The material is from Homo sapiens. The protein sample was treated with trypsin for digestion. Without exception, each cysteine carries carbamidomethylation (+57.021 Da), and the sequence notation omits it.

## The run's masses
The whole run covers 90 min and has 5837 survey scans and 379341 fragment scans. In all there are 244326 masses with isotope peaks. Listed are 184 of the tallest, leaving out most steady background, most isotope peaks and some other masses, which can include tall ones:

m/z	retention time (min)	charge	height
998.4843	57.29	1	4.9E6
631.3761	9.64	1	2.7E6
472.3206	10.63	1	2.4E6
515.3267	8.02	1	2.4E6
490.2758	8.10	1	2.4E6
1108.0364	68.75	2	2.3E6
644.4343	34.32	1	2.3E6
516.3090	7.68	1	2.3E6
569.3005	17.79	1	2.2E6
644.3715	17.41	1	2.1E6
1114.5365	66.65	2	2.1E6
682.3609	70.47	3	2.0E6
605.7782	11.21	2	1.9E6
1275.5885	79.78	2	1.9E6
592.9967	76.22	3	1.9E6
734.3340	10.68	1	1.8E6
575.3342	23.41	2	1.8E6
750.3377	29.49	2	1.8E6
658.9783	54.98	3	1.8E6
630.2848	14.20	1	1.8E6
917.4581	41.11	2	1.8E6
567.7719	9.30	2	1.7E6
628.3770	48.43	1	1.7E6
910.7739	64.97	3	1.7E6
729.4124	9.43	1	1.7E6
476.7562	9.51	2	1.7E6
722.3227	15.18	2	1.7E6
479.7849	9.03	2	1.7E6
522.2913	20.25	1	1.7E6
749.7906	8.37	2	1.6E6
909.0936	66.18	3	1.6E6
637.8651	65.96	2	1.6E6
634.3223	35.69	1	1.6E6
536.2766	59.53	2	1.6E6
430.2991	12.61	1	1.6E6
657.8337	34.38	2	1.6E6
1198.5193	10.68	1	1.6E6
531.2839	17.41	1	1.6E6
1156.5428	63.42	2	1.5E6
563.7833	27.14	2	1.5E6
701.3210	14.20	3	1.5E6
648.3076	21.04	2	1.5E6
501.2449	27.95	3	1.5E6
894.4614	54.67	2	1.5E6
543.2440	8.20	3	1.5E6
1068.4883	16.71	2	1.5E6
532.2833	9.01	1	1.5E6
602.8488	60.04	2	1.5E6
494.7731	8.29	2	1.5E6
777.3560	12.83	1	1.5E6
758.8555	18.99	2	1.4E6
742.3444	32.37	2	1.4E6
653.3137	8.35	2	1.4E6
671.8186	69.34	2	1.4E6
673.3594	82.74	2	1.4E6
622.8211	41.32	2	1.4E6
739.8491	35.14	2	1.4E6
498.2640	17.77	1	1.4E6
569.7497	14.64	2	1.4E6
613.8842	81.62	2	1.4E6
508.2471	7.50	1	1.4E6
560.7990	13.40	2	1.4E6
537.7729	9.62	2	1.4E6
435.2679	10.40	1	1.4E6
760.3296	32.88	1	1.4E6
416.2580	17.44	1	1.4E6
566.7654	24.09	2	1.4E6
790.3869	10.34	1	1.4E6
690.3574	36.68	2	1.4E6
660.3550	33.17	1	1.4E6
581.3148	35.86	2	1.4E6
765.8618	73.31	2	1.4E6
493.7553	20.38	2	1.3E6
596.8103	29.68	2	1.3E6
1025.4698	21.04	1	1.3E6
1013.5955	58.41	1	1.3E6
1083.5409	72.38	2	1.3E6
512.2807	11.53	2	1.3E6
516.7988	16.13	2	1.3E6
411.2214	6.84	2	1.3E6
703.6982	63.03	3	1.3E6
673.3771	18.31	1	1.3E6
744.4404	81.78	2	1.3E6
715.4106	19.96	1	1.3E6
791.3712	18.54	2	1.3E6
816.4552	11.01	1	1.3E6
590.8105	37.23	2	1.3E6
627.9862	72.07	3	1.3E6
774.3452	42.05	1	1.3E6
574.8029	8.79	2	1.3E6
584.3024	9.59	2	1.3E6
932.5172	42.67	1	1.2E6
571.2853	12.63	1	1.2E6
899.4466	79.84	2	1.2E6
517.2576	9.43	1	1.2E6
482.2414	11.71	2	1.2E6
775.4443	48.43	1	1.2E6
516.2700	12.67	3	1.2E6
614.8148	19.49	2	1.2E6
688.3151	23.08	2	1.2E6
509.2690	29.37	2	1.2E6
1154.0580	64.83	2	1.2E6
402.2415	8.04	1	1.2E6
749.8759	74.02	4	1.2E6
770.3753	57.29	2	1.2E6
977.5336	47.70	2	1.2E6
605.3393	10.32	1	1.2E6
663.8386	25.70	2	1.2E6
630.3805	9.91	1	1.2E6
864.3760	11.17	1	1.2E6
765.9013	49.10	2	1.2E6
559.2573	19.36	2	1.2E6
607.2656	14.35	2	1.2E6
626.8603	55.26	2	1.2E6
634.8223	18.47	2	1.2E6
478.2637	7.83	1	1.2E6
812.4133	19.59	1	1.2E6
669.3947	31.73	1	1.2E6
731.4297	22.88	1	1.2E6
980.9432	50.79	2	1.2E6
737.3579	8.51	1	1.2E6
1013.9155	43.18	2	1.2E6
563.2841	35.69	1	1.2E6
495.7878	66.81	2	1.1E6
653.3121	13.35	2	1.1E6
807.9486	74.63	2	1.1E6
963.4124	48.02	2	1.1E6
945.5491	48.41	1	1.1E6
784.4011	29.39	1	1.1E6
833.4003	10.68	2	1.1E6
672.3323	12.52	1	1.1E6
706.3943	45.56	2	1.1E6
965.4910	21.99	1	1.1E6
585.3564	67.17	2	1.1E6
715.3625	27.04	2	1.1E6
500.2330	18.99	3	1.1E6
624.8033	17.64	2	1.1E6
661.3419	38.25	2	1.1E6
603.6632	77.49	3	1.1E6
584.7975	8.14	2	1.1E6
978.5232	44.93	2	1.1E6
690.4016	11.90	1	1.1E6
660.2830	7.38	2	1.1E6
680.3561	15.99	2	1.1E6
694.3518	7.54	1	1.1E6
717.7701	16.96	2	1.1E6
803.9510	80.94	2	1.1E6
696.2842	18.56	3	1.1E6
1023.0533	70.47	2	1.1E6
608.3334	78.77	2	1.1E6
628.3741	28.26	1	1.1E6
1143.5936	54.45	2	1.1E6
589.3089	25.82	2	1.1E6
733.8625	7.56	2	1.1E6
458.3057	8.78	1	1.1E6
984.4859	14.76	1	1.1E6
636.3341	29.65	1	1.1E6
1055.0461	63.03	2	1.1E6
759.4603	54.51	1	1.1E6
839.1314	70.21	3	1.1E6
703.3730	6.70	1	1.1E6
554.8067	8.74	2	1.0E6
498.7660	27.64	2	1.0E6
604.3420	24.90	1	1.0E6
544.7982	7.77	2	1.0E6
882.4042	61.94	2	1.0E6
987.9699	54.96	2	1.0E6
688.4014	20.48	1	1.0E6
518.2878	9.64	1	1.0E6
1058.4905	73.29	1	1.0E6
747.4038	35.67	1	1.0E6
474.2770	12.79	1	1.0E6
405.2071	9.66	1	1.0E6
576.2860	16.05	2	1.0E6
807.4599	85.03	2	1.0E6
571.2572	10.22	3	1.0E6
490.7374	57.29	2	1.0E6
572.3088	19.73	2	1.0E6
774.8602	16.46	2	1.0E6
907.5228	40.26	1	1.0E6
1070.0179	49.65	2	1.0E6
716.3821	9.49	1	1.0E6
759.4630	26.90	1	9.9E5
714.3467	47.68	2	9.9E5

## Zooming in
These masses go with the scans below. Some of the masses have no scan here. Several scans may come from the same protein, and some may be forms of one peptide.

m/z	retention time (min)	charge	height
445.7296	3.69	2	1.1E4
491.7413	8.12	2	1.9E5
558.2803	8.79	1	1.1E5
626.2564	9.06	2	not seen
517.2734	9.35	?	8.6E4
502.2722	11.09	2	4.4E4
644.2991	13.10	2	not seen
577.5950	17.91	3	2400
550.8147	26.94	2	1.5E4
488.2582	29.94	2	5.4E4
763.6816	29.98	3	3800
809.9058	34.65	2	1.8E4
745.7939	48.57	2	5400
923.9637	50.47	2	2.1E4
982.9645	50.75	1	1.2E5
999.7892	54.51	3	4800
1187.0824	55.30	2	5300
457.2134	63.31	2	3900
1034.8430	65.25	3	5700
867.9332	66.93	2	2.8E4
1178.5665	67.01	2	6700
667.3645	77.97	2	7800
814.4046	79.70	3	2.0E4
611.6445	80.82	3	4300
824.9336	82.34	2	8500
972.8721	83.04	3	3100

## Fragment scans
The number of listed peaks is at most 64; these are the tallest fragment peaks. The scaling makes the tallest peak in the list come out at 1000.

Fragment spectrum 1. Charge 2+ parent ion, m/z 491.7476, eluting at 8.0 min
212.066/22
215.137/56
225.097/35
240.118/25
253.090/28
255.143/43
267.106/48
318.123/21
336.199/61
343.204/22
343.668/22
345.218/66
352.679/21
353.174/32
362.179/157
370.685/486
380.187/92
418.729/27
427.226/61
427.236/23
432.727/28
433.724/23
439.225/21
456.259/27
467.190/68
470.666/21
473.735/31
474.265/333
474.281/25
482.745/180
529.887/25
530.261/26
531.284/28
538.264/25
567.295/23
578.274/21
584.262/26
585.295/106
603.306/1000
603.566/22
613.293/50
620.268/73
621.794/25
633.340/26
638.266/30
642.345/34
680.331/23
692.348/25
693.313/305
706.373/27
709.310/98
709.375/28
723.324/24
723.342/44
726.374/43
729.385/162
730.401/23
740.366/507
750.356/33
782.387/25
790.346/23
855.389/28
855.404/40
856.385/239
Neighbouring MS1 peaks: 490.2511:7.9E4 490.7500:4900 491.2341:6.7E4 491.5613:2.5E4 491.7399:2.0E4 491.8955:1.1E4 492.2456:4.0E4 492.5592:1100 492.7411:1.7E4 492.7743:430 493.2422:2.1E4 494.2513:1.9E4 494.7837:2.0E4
Proposed sequence: ELHEEAVR
P(correct): 99%
Close rivals: -
Source protein: Dystrophin (DMD, P11532)
Ions assigned: {"a2": 215.137, "int HE": 267.106, "y3": 345.218, "b3-H2O": 362.179, "y6 2+": 370.685, "b3": 380.187, "y7 2+": 427.226, "y4-H2O": 456.259, "y4": 474.265, "parent-H2O 2+": 482.745, "y5-H2O": 585.295, "y5": 603.306, "b5-H2O": 620.268, "b5": 638.266, "b6": 709.310, "y6-NH3": 723.342, "y6": 740.366}

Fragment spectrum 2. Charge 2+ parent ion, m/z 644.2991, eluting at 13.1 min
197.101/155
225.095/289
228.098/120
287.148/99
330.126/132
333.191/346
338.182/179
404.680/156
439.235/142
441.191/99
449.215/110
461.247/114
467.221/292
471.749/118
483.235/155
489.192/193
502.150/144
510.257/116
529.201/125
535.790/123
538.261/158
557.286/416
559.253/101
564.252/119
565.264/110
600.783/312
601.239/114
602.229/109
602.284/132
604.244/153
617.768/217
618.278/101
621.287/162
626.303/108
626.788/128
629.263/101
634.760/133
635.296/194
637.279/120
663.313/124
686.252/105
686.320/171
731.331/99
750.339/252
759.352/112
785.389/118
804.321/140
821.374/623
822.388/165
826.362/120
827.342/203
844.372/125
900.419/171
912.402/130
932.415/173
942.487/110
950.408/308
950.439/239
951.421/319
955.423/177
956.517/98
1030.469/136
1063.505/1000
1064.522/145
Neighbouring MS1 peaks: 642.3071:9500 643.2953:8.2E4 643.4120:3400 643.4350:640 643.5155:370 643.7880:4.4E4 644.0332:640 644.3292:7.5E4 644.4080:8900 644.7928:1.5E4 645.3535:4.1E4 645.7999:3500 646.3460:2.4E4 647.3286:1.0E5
Proposed sequence: SHLEASSDQWK
P(correct): 99%
Close rivals: -
Source protein: Dystrophin (DMD, P11532)
Ions assigned: {"a2": 197.101, "b2": 225.095, "y2": 333.191, "b3": 338.182, "b4-H2O": 449.215, "y3": 461.247, "b4": 467.221, "b5": 538.261, "y4-NH3": 559.253, "y10 2+": 600.783, "parent-H2O 2+": 635.296, "y5": 663.313, "y6": 750.339, "y7": 821.374, "b8": 827.342, "y8-H2O": 932.415, "y8": 950.408, "b9": 955.423, "y9": 1063.505}

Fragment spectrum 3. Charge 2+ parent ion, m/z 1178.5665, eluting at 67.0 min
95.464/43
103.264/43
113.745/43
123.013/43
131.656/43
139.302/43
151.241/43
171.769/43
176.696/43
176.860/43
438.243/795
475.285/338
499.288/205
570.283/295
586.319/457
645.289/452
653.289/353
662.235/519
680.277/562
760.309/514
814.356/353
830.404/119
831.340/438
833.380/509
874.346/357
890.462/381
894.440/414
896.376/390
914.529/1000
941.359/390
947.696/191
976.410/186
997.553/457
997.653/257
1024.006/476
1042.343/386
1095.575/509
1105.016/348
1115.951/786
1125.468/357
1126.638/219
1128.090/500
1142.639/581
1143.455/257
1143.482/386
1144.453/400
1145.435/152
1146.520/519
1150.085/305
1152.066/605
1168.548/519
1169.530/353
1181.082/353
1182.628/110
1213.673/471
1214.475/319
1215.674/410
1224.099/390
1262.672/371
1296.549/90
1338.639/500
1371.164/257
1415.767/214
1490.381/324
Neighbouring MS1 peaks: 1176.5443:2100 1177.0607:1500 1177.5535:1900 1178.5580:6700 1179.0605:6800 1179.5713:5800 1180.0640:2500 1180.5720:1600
Proposed sequence: (pyro)-QAEGLSEDGAAMAVEPTQIQLSK
P(correct): 90%
Close rivals: -
Source protein: Dystrophin (DMD, P11532)
Ions assigned: {"y4": 475.285, "y17 2+": 894.440, "y8": 914.529, "y10": 1142.639, "b12": 1143.455, "y11": 1213.673}

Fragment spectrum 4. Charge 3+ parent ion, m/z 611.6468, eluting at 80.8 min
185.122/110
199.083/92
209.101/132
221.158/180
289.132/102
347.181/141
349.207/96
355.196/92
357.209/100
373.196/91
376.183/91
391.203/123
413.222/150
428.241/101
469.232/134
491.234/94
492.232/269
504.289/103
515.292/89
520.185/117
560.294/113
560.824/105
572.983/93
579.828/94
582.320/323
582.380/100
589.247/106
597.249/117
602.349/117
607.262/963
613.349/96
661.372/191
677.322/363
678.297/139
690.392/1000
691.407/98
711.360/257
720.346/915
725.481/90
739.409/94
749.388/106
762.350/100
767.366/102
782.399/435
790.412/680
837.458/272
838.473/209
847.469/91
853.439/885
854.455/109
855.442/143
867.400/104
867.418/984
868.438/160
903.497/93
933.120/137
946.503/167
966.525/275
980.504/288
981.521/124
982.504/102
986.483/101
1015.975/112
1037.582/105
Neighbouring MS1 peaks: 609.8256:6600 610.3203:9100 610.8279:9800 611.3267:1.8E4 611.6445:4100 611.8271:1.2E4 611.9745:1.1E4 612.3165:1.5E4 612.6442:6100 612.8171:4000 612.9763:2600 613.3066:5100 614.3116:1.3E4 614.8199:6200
Proposed sequence: NKPEIEAALFLDWMR
P(correct): 99%
Close rivals: -
Source protein: Dystrophin (DMD, P11532)
Ions assigned: {"y2-NH3": 289.132, "b6-H2O 2+": 347.181, "int KPE": 355.196, "int FLD": 376.183, "b4": 469.232, "y3": 492.232, "b5": 582.320, "y4-H2O": 589.247, "y4": 607.262, "b6": 711.360, "y5": 720.346, "b7": 782.399, "b8": 853.439, "y6": 867.418, "b9": 966.525, "y7": 980.504}

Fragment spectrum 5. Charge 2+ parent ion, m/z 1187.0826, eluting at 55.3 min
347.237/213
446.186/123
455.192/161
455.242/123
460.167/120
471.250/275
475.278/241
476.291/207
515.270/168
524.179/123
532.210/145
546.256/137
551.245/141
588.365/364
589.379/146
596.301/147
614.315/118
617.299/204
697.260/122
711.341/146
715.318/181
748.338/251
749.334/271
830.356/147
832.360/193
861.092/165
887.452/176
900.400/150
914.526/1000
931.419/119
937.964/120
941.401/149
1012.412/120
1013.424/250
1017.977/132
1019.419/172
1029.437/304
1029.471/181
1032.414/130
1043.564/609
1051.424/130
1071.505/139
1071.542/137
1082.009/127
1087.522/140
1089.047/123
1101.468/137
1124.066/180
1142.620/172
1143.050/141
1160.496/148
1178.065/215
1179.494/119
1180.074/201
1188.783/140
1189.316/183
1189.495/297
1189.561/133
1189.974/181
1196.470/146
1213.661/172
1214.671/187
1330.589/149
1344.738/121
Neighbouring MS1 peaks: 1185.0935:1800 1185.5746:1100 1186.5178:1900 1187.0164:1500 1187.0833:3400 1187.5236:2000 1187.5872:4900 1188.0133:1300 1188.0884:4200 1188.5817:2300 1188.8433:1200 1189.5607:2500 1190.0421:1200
Against scan 3, the neutral mass is about 17.03 Da heavier. Recurring here: scan 3's y4, y8, y10 and y11. Moved by the same mass: scan 3's b12 to 1160.496.
Proposed sequence: QAEGLSEDGAAMAVEPTQIQLSK
P(correct): 85%
Close rivals: -
Source protein: Dystrophin (DMD, P11532)
Ions assigned: {"int TQIQ": 471.250, "y4": 475.278, "y5": 588.365, "b7": 715.318, "b8": 830.356, "y8": 914.526, "y18 2+": 937.964, "b10-NH3": 941.401, "b11-NH3": 1012.412, "b11": 1029.437, "y9": 1043.564, "y21 2+": 1087.522, "y10": 1142.620, "b12": 1160.496, "parent-H2O 2+": 1178.065, "y11": 1213.661, "y11 13C": 1214.671, "b14": 1330.589, "y12": 1344.738}

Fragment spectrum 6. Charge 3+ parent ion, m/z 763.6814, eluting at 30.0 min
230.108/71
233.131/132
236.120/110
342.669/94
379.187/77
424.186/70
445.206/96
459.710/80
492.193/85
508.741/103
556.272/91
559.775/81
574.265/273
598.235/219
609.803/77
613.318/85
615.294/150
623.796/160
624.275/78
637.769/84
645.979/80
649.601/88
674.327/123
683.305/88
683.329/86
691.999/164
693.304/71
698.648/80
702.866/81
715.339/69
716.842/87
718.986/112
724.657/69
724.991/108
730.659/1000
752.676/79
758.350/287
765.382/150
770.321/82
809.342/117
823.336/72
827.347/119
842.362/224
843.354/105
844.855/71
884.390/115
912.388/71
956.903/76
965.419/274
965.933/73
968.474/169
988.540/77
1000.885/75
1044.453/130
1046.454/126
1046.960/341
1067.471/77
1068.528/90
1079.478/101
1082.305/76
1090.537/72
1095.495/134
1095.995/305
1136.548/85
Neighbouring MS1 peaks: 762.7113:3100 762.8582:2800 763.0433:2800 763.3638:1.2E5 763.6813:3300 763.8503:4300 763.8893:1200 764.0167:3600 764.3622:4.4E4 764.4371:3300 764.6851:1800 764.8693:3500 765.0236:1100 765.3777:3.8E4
Proposed sequence: VPYYINHETQTTCWDHPK
P(correct): 90%
Close rivals: -
Source protein: Dystrophin (DMD, P11532)
Ions assigned: {"b8 2+": 508.741, "y11-NH3 2+": 693.304, "b12-H2O 2+": 715.339, "y17 3+": 730.659, "y12 2+": 770.321, "y13 2+": 827.347, "y6": 842.362, "y15-NH3 2+": 956.903, "y15 2+": 965.419, "y8": 1044.453, "y16 2+": 1046.960, "y17 2+": 1095.495, "y17 2+ 13C": 1095.995}

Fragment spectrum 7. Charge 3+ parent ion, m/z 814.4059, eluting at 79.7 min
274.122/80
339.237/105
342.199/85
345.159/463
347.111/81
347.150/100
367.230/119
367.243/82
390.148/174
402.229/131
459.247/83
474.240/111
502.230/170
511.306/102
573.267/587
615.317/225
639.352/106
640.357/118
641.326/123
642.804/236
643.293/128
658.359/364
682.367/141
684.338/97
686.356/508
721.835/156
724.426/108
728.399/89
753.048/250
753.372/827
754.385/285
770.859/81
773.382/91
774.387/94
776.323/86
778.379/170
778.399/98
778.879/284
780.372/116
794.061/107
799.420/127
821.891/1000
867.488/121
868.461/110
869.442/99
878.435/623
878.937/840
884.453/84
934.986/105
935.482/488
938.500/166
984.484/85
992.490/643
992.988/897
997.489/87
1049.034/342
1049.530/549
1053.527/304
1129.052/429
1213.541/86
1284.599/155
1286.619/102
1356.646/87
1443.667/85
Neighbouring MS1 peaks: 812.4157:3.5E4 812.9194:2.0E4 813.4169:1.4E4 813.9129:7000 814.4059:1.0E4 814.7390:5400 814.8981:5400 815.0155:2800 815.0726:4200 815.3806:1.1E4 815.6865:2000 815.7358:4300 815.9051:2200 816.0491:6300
Proposed sequence: ALCLDLLSLSAACDALDQHNLK
P(correct): 99%
Close rivals: -
Source protein: Dystrophin (DMD, P11532)
Ions assigned: {"int LC": 274.122, "int LDL": 342.199, "b3": 345.159, "int LCLD": 502.230, "y4": 511.306, "b5": 573.267, "y5": 639.352, "y11 2+": 642.804, "a6": 658.359, "b6": 686.356, "y13 2+": 721.835, "y6": 754.385, "y14 2+": 778.379, "y14 2+ 13C": 778.879, "y15 2+": 821.891, "b8-H2O": 868.461, "y16-H2O 2+": 869.442, "y16 2+": 878.435, "y16 2+ 13C": 878.937, "y17 2+": 934.986, "y8": 938.500, "y18 2+": 992.490, "y18 2+ 13C": 992.988, "y19 2+": 1049.034, "y19 2+ 13C": 1049.530, "y9": 1053.527, "y20 2+": 1129.052, "y10": 1213.541, "y11": 1284.599}

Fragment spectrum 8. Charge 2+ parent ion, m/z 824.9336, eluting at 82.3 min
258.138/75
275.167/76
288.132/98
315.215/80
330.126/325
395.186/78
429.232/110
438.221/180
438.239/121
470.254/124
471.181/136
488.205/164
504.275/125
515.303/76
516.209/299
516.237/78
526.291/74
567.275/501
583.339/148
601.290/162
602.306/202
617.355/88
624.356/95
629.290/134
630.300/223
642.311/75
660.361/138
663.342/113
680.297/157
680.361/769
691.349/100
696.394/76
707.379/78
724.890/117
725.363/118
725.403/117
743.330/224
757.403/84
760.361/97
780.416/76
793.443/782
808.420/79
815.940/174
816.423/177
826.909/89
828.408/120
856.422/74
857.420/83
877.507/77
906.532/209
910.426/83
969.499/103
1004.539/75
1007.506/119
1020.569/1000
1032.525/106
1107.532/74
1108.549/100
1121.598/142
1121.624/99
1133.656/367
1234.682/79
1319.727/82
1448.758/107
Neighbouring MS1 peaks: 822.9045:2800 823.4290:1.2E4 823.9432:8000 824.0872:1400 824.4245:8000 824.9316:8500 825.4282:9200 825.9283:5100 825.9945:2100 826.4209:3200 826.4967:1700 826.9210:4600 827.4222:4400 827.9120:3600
Proposed sequence: AEEWLNLLLEYQK
P(correct): 99%
Close rivals: -
Source protein: Dystrophin (DMD, P11532)
Ions assigned: {"y2": 275.167, "b3": 330.126, "y3": 438.239, "b4": 516.209, "y4": 567.275, "b5": 629.290, "y10 2+": 660.361, "y5-NH3": 663.342, "y5": 680.361, "y11 2+": 724.890, "b6": 743.330, "y12-H2O 2+": 780.416, "y6": 793.443, "parent-H2O 2+": 815.940, "parent-NH3 2+": 816.423, "b7": 856.422, "y7": 906.532, "b8": 969.499, "y8": 1020.569, "y9": 1133.656, "y10": 1319.727, "y11": 1448.758}

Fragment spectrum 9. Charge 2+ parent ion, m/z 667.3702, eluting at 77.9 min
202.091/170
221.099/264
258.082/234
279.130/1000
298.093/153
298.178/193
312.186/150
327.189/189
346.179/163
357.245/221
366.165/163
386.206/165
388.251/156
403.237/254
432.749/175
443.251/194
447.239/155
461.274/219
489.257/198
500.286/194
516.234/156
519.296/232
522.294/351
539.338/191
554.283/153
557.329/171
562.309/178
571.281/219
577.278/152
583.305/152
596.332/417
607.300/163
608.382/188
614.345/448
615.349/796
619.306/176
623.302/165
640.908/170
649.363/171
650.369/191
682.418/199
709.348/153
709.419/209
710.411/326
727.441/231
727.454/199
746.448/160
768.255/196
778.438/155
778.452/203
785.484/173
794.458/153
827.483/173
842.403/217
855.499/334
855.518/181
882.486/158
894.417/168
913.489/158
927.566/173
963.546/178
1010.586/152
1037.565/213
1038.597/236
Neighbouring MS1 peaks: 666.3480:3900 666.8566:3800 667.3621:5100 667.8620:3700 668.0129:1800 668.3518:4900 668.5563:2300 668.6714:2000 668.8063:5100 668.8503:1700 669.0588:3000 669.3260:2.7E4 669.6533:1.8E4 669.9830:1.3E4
Proposed sequence: QLTTLGIQLSPY
P(correct): 99%
Close rivals: -
Source protein: Dystrophin (DMD, P11532)
Ions assigned: {"y2": 279.130, "int LSP": 298.178, "y3": 366.165, "b5": 557.329, "b6-H2O": 596.332, "y5": 607.300, "b6": 614.345, "b7-H2O": 709.419, "b7-NH3": 710.411, "b7": 727.441, "b8": 855.499, "b10-NH3": 1038.597}

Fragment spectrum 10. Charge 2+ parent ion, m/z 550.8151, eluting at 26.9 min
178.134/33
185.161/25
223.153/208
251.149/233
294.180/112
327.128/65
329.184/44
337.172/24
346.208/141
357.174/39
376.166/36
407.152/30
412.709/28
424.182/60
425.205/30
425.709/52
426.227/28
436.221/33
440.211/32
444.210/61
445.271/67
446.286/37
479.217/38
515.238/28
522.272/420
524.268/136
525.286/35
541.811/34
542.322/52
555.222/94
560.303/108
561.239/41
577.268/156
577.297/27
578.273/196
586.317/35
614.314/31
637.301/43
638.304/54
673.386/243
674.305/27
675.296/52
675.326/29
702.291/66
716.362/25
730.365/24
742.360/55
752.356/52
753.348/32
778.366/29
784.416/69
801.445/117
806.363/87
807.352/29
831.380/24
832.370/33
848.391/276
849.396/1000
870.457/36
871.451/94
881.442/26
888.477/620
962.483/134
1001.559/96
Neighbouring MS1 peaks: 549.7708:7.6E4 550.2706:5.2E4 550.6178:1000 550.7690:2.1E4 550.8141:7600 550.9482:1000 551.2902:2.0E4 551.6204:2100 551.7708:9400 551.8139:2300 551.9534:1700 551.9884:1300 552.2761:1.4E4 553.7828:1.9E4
Proposed sequence: VLSQIDVAQK
P(correct): 99%
Close rivals: -
Source protein: Dystrophin (DMD, P11532)
Ions assigned: {"y3-NH3": 329.184, "y3": 346.208, "int QID": 357.174, "int SQID": 444.210, "y4": 445.271, "parent-H2O 2+": 541.811, "y5": 560.303, "y6": 673.386, "y7-NH3": 784.416, "y7": 801.445, "y8-NH3": 871.451, "y8": 888.477, "y9": 1001.559}
Probably mixed in: HLPNDPMFK (2+), giving b2 251.149, y2 294.180, y4 522.272, b5 577.268, y5 637.301, y7 848.391

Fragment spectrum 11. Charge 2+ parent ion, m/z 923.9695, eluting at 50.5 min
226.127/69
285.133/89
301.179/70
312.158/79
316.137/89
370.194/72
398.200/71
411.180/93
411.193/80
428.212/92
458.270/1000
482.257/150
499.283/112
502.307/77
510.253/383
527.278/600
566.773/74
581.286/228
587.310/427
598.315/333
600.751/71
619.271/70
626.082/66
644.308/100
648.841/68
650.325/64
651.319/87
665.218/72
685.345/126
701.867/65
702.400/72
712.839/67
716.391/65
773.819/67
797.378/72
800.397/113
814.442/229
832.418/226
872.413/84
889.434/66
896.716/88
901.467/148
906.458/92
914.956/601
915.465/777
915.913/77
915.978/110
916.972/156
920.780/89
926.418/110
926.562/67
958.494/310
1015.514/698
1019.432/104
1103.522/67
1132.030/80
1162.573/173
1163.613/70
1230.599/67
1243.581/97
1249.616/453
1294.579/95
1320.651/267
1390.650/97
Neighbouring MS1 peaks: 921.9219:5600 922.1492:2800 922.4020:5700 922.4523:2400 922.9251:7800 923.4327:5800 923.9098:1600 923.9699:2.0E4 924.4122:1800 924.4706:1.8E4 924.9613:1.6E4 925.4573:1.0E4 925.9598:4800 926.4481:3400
Proposed sequence: QLGEVASFGGSNIEPSVR
P(correct): 99%
Close rivals: -
Source protein: Dystrophin (DMD, P11532)
Ions assigned: {"b4-NH3": 411.193, "b4": 428.212, "y4": 458.270, "a5": 499.283, "b5-NH3": 510.253, "b5": 527.278, "b6-NH3": 581.286, "y5": 587.310, "b6": 598.315, "b7": 685.345, "y7": 814.442, "b8": 832.418, "b9-NH3": 872.413, "b9": 889.434, "y8": 901.467, "parent-H2O 2+": 914.956, "parent-NH3 2+": 915.465, "y9": 958.494, "y10": 1015.514, "y11": 1162.573, "b13-NH3": 1243.581, "y12": 1249.616, "y13": 1320.651}

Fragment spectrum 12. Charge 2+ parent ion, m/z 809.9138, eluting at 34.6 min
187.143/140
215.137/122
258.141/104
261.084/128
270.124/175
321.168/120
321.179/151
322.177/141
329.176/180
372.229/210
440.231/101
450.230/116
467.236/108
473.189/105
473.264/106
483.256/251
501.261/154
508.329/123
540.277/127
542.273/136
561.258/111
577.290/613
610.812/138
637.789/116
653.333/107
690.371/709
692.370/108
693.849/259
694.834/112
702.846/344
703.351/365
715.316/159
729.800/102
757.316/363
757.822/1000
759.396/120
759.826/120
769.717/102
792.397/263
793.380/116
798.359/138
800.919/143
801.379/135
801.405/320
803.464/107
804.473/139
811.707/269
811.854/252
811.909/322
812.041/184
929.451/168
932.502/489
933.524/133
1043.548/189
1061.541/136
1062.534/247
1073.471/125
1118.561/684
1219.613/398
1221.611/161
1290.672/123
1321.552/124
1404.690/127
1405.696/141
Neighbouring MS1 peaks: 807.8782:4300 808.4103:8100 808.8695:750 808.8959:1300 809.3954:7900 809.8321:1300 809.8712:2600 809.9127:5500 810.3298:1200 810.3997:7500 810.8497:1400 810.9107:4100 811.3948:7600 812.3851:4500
Proposed sequence: TLNATGEEIIQQSSK
P(correct): 99%
Close rivals: -
Source protein: Dystrophin (DMD, P11532)
Ions assigned: {"a2": 187.143, "b2": 215.137, "y3": 321.179, "b3": 329.176, "b5-H2O": 483.256, "b5": 501.261, "b6-H2O": 540.277, "y5": 577.290, "y6": 690.371, "y13-H2O 2+": 693.849, "y13 2+": 702.846, "y13 2+ 13C": 703.351, "y14 2+": 759.396, "b8-H2O": 798.359, "parent-H2O 2+": 800.919, "parent-NH3 2+": 801.405, "y7": 803.464, "b9": 929.451, "y8": 932.502, "y9-H2O": 1043.548, "y9": 1061.541, "y10": 1118.561, "y11": 1219.613, "y12": 1290.672, "y13": 1404.690, "y13 13C": 1405.696}

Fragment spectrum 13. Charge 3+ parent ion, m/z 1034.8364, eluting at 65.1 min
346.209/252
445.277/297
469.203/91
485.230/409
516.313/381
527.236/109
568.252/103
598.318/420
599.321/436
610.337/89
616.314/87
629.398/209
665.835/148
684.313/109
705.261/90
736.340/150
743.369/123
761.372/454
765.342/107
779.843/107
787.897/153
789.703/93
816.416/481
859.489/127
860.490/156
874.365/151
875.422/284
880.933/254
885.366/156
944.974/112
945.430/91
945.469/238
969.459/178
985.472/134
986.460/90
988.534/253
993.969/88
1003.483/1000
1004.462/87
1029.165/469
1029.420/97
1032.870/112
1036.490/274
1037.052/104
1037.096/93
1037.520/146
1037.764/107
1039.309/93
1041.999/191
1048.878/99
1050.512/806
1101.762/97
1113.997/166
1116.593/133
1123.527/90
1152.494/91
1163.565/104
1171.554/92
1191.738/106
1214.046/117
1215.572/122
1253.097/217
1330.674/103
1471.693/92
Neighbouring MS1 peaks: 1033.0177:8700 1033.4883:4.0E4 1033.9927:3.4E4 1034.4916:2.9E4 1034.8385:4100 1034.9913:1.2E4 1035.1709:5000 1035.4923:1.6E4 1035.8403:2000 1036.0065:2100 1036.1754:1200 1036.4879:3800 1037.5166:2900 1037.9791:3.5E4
Proposed sequence: NQLEIYNQPNQEGPFDVKETEIAVQAK
P(correct): 99%
Close rivals: -
Source protein: Dystrophin (DMD, P11532)
Ions assigned: {"y3": 346.209, "y4": 445.277, "int PNQE": 469.203, "b4": 485.230, "y5": 516.313, "b5": 598.318, "y6": 629.398, "b6-H2O": 743.369, "b6": 761.372, "y8": 859.489, "b7": 875.422, "y17 2+": 944.974, "y17 2+ 13C": 945.469, "b8-H2O": 985.472, "b8-NH3": 986.460, "y9": 988.534, "b8": 1003.483, "parent-NH3 3+": 1029.165, "b19-NH3 2+": 1113.997, "y22 2+": 1253.097, "b12": 1471.693}

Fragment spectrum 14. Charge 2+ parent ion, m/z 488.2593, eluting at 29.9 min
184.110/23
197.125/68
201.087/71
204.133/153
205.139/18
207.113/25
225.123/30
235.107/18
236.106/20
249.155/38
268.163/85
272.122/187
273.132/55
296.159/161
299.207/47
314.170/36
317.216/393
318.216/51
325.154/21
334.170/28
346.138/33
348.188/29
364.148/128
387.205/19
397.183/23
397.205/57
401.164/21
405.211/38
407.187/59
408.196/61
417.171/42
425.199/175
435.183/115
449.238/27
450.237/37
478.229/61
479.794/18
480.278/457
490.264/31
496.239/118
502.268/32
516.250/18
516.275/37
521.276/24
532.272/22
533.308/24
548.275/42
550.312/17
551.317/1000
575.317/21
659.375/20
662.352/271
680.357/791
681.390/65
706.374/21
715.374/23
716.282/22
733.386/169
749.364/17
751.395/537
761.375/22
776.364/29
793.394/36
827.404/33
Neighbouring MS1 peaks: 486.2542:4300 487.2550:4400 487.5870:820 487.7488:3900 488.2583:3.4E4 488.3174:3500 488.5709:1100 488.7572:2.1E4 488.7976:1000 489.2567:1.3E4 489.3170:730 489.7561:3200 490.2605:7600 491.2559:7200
Proposed sequence: unassigned

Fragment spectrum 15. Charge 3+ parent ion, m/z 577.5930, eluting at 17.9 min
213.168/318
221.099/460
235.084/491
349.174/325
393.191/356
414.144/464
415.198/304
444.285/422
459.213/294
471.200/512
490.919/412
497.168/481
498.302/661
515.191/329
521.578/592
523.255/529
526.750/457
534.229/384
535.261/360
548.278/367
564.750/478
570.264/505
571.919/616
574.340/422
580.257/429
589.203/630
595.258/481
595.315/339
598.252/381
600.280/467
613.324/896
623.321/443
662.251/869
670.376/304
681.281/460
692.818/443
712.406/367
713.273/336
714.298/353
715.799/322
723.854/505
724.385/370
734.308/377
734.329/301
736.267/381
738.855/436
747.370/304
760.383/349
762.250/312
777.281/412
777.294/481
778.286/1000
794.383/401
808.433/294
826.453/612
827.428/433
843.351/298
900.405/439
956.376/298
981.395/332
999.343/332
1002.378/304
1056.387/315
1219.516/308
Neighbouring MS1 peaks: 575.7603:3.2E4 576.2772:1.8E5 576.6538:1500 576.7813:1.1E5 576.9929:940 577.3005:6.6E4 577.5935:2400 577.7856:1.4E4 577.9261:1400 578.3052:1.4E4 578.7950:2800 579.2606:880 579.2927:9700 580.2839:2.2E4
Proposed sequence: HM(ox)ETFDQNVDHITK
P(correct): 99%
Close rivals: -
Source protein: Dystrophin (DMD, P11532)
Ions assigned: {"b3": 414.144, "y4": 498.302, "b4": 515.191, "y9-NH3 2+": 526.750, "y9 2+": 535.261, "parent-NH3 3+": 571.919, "y5-H2O": 595.315, "y10-NH3 2+": 600.280, "y5": 613.324, "b5": 662.251, "y6": 712.406, "y12 2+": 723.854, "b6": 777.281, "y7-H2O": 808.433, "y7": 826.453, "b8-NH3": 1002.378}

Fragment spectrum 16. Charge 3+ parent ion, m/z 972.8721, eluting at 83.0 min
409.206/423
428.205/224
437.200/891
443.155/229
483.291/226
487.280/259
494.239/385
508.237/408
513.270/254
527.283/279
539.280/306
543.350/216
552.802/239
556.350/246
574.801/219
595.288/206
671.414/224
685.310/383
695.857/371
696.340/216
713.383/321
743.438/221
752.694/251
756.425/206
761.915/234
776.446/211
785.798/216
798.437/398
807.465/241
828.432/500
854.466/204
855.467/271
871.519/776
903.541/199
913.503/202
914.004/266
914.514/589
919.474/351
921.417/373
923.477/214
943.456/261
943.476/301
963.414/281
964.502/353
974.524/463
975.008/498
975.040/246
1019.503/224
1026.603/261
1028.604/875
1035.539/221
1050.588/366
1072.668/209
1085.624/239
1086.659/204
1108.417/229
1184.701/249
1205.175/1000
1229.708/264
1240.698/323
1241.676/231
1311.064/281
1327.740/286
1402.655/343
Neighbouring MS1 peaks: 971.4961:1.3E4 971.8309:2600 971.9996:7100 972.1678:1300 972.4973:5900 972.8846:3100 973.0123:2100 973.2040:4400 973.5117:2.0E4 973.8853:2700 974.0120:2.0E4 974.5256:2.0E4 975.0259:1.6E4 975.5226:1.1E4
Proposed sequence: (pyro)-QPDLAPGLTTIGASPTQTVTLVTQPVVTK
P(correct): 90%
Close rivals: -
Source protein: Dystrophin (DMD, P11532)
Ions assigned: {"a4": 409.206, "b4": 437.200, "b5": 508.237, "int PTQTV": 527.283, "y5": 543.350, "y6": 671.414, "y8": 871.519, "y18 2+": 914.004, "y11": 1184.701, "y24 2+": 1205.175, "y25 2+": 1240.698}

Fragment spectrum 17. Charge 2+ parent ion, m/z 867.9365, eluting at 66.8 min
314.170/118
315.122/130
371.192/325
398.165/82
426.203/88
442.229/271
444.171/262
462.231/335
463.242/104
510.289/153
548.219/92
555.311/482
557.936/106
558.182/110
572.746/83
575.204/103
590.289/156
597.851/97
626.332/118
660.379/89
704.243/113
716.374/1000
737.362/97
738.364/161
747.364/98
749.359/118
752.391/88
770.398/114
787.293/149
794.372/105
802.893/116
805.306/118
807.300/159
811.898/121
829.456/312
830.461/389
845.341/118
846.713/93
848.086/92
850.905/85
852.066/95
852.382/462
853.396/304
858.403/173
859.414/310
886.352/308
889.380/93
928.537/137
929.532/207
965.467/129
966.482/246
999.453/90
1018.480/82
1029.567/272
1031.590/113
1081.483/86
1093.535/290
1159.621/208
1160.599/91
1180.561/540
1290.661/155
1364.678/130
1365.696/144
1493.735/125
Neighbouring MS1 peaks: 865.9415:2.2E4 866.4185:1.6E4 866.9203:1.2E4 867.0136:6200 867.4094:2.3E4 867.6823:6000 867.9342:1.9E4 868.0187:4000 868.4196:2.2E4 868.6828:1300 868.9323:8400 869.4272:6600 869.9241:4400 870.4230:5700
Proposed sequence: LQEALSQLDFQWEK
P(correct): 99%
Close rivals: -
Source protein: Dystrophin (DMD, P11532)
Ions assigned: {"int EAL": 314.170, "b3": 371.192, "b4": 442.229, "y3": 462.231, "b5": 555.311, "y4": 590.289, "y5": 737.362, "y12-H2O 2+": 738.364, "y12 2+": 747.364, "b7-H2O": 752.391, "b7": 770.398, "y13-NH3 2+": 802.893, "y6": 852.382, "parent-NH3 2+": 859.414, "y7": 965.467, "y8": 1093.535, "y9": 1180.561, "y11": 1364.678, "y12": 1493.735}

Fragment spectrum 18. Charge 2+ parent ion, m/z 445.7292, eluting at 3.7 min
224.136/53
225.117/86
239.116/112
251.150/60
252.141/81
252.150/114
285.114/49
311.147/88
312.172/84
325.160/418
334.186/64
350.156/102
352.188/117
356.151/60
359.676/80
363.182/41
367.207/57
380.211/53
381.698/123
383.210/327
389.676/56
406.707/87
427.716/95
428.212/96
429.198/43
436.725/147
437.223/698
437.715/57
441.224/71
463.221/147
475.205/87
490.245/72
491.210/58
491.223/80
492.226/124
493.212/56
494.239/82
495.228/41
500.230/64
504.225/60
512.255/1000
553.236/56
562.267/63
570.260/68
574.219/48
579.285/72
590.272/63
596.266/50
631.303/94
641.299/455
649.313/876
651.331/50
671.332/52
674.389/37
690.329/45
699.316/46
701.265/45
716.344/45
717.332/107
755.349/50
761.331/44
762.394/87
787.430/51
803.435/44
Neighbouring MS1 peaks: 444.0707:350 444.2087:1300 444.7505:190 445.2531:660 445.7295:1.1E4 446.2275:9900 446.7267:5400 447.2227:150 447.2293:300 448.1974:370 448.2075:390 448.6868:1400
Proposed sequence: QLHEAHR
P(correct): 99%
Close rivals: -
Source protein: Dystrophin (DMD, P11532)
Ions assigned: {"b2-H2O": 224.136, "int LH": 251.150, "y2": 312.172, "y5 2+": 325.160, "b6-NH3 2+": 350.156, "y6 2+": 381.698, "y3": 383.210, "parent-H2O 2+": 436.725, "parent-NH3 2+": 437.223, "int HEAH": 475.205, "b4-H2O": 490.245, "b4-NH3": 491.223, "y4-H2O": 494.239, "y4-NH3": 495.228, "y4": 512.255, "b5": 579.285, "y5-H2O": 631.303, "y5": 649.313, "b6-NH3": 699.316, "b6": 716.344, "y6": 762.394}

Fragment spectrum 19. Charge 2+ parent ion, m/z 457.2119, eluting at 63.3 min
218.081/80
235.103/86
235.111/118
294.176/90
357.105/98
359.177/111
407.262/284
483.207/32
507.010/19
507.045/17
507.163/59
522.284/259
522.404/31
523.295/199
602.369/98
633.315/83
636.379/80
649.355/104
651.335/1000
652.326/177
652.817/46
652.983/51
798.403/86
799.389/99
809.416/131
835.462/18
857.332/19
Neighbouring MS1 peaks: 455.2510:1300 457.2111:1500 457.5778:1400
Proposed sequence: DFEDLFK
P(correct): 99%
Close rivals: -
Source protein: Dystrophin (DMD, P11532)
Ions assigned: {"a2": 235.111, "y2": 294.176, "y3": 407.262, "b4": 507.163, "y4": 522.284, "y5-H2O": 633.315, "y5": 651.335, "y6": 798.403}

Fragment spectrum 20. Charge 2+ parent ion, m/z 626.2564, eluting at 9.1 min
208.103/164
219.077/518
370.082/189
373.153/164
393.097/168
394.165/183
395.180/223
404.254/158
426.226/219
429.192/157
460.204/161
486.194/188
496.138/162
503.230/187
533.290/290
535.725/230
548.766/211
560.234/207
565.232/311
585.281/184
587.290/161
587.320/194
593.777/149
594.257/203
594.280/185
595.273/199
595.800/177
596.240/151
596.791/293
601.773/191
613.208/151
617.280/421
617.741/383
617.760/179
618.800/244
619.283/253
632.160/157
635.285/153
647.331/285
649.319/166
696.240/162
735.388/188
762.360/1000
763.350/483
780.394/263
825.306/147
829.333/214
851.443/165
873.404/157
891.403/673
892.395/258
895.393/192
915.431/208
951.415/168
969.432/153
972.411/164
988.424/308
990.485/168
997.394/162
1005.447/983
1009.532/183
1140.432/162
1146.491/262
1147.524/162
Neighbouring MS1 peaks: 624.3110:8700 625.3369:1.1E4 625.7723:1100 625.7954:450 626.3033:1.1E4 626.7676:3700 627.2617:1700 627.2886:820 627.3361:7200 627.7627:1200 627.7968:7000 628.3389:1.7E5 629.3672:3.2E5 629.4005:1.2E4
Proposed sequence: DMNEDNEGTVK
P(correct): 99%
Close rivals: -
Source protein: Dystrophin (DMD, P11532)
Ions assigned: {"a2": 219.077, "y4": 404.254, "y9 2+": 503.230, "y5": 533.290, "y10-NH3 2+": 560.234, "parent-NH3 2+": 617.741, "y6": 647.331, "y7": 762.360, "y8-H2O": 873.404, "y8": 891.403, "y9-NH3": 988.424, "y9": 1005.447}

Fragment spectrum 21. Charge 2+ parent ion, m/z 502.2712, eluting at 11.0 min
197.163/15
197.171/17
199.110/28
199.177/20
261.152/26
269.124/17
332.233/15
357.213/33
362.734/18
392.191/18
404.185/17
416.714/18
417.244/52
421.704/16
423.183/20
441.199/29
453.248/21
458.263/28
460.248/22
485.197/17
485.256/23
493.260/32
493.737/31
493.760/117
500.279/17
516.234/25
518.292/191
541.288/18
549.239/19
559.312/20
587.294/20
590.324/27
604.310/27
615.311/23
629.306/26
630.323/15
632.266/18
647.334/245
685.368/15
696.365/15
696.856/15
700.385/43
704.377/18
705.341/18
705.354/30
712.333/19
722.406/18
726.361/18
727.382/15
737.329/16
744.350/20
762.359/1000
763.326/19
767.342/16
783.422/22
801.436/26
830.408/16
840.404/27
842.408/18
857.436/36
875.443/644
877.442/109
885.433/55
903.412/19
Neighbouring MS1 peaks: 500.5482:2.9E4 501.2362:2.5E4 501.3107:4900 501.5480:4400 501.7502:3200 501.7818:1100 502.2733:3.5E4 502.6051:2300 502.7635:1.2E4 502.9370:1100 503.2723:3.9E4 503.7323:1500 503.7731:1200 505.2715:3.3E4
Proposed sequence: KIDETLER
P(correct): 99%
Close rivals: -
Source protein: Dystrophin (DMD, P11532)
Ions assigned: {"b3": 357.213, "y3": 417.244, "parent-NH3 2+": 493.760, "y4-H2O": 500.279, "y4": 518.292, "y5": 647.334, "b6": 700.385, "y6-H2O": 744.350, "y6": 762.359, "y7-H2O": 857.436, "y7": 875.443}

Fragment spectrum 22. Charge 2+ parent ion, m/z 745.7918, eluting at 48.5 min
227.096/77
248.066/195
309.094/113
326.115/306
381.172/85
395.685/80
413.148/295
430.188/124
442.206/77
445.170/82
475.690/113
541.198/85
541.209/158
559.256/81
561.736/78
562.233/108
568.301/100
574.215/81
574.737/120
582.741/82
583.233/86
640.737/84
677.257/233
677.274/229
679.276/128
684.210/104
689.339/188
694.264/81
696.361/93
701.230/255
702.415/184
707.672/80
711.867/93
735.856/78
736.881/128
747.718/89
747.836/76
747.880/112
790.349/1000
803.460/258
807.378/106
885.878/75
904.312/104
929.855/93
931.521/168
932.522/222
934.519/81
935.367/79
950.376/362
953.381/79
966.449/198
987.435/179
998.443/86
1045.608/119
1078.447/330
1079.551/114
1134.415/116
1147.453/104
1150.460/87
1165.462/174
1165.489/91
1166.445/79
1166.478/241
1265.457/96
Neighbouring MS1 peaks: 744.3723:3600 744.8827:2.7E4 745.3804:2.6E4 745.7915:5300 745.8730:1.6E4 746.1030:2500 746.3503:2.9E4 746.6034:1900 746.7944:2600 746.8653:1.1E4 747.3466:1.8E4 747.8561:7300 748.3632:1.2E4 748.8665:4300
Proposed sequence: HFNYDICQSCF
P(correct): 99%
Close rivals: -
Source protein: Dystrophin (DMD, P11532)
Ions assigned: {"int SC": 248.066, "y2": 326.115, "b3-H2O": 381.172, "b6 2+": 395.685, "y3": 413.148, "b7 2+": 475.690, "y4": 541.209, "b4": 562.233, "b9-NH3 2+": 574.737, "b9 2+": 583.233, "b5": 677.274, "y5-NH3": 684.210, "y5": 701.230, "b6": 790.349, "b7": 950.376, "b8": 1078.447, "b9-H2O": 1147.453, "b9": 1165.462}

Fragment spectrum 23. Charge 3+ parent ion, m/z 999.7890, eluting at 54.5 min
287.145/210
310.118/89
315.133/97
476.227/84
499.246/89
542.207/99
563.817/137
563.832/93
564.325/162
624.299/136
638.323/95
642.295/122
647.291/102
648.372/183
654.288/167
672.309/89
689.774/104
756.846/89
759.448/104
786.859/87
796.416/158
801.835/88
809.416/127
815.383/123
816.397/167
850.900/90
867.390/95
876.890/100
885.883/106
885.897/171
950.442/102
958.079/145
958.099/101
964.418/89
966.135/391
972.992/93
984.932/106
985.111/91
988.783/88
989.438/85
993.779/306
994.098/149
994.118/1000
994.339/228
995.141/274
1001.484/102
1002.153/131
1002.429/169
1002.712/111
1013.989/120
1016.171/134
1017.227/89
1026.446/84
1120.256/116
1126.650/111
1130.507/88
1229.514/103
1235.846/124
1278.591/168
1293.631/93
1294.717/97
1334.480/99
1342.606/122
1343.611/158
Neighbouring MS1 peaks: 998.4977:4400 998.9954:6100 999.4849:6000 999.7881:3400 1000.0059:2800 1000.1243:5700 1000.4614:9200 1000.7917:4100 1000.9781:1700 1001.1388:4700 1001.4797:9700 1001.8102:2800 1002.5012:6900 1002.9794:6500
Proposed sequence: QWQDLQGEIEAHTDVYHNLDENSQK
P(correct): 60%
Close rivals: -
Source protein: Dystrophin (DMD, P11532), if the peptide is right
Ions assigned: {"a2": 287.145, "y10 2+": 624.299, "b5-NH3": 654.288, "y7-H2O": 815.383, "b15-NH3 2+": 867.390, "y15-H2O 2+": 876.890, "y15 2+": 885.897, "y16 2+": 950.442, "parent-H2O 3+": 993.779, "parent-NH3 3+": 994.118, "b19-H2O 2+": 1130.507}

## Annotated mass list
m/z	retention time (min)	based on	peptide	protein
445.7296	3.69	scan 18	QLHEAHR	DMD
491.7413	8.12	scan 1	ELHEEAVR	DMD
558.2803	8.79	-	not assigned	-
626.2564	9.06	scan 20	DMNEDNEGTVK	DMD
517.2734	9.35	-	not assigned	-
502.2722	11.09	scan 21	KIDETLER	DMD
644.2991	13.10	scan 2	SHLEASSDQWK	DMD
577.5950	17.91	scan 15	HM(ox)ETFDQNVDHITK	DMD
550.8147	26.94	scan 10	VLSQIDVAQK	DMD
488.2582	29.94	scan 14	not assigned	-
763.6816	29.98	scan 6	VPYYINHETQTTCWDHPK	DMD
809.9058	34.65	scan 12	TLNATGEEIIQQSSK	DMD
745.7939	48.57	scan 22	HFNYDICQSCF	DMD
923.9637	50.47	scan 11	QLGEVASFGGSNIEPSVR	DMD
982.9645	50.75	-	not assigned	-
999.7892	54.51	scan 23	QWQDLQGEIEAHTDVYHNLDENSQK (uncertain)	DMD, if the peptide is right
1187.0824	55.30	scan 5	QAEGLSEDGAAMAVEPTQIQLSK	DMD
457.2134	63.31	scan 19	DFEDLFK	DMD
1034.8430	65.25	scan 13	NQLEIYNQPNQEGPFDVKETEIAVQAK	DMD
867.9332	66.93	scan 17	LQEALSQLDFQWEK	DMD
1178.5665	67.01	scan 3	(pyro)-QAEGLSEDGAAMAVEPTQIQLSK	DMD
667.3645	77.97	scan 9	QLTTLGIQLSPY	DMD
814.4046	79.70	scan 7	ALCLDLLSLSAACDALDQHNLK	DMD
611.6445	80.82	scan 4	NKPEIEAALFLDWMR	DMD
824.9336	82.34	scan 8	AEEWLNLLLEYQK	DMD
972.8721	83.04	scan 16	(pyro)-QPDLAPGLTTIGASPTQTVTLVTQPVVTK	DMD

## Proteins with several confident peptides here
- Scans 1, 2, 3, 4, 5, 6, 7, 8, 9, 10, 11, 12, 13, 15, 16, 17, 18, 19, 20, 21 and 22: 20 peptides of Dystrophin (DMD, P11532). These scans cover residues 1353-1360, 1440-1449, 1667-1693, 1815-1825, 1932-1954, 2027-2033, 2074-2087, 2161-2175, 2349-2375, 2424-2452, 2798-2808, 2928-2935, 3001-3012, 3037-3043, 3070-3087, 3118-3139, 3247-3264, 3272-3286 and 3331-3341 of its 3685 residues. Scan 23 may belong here too.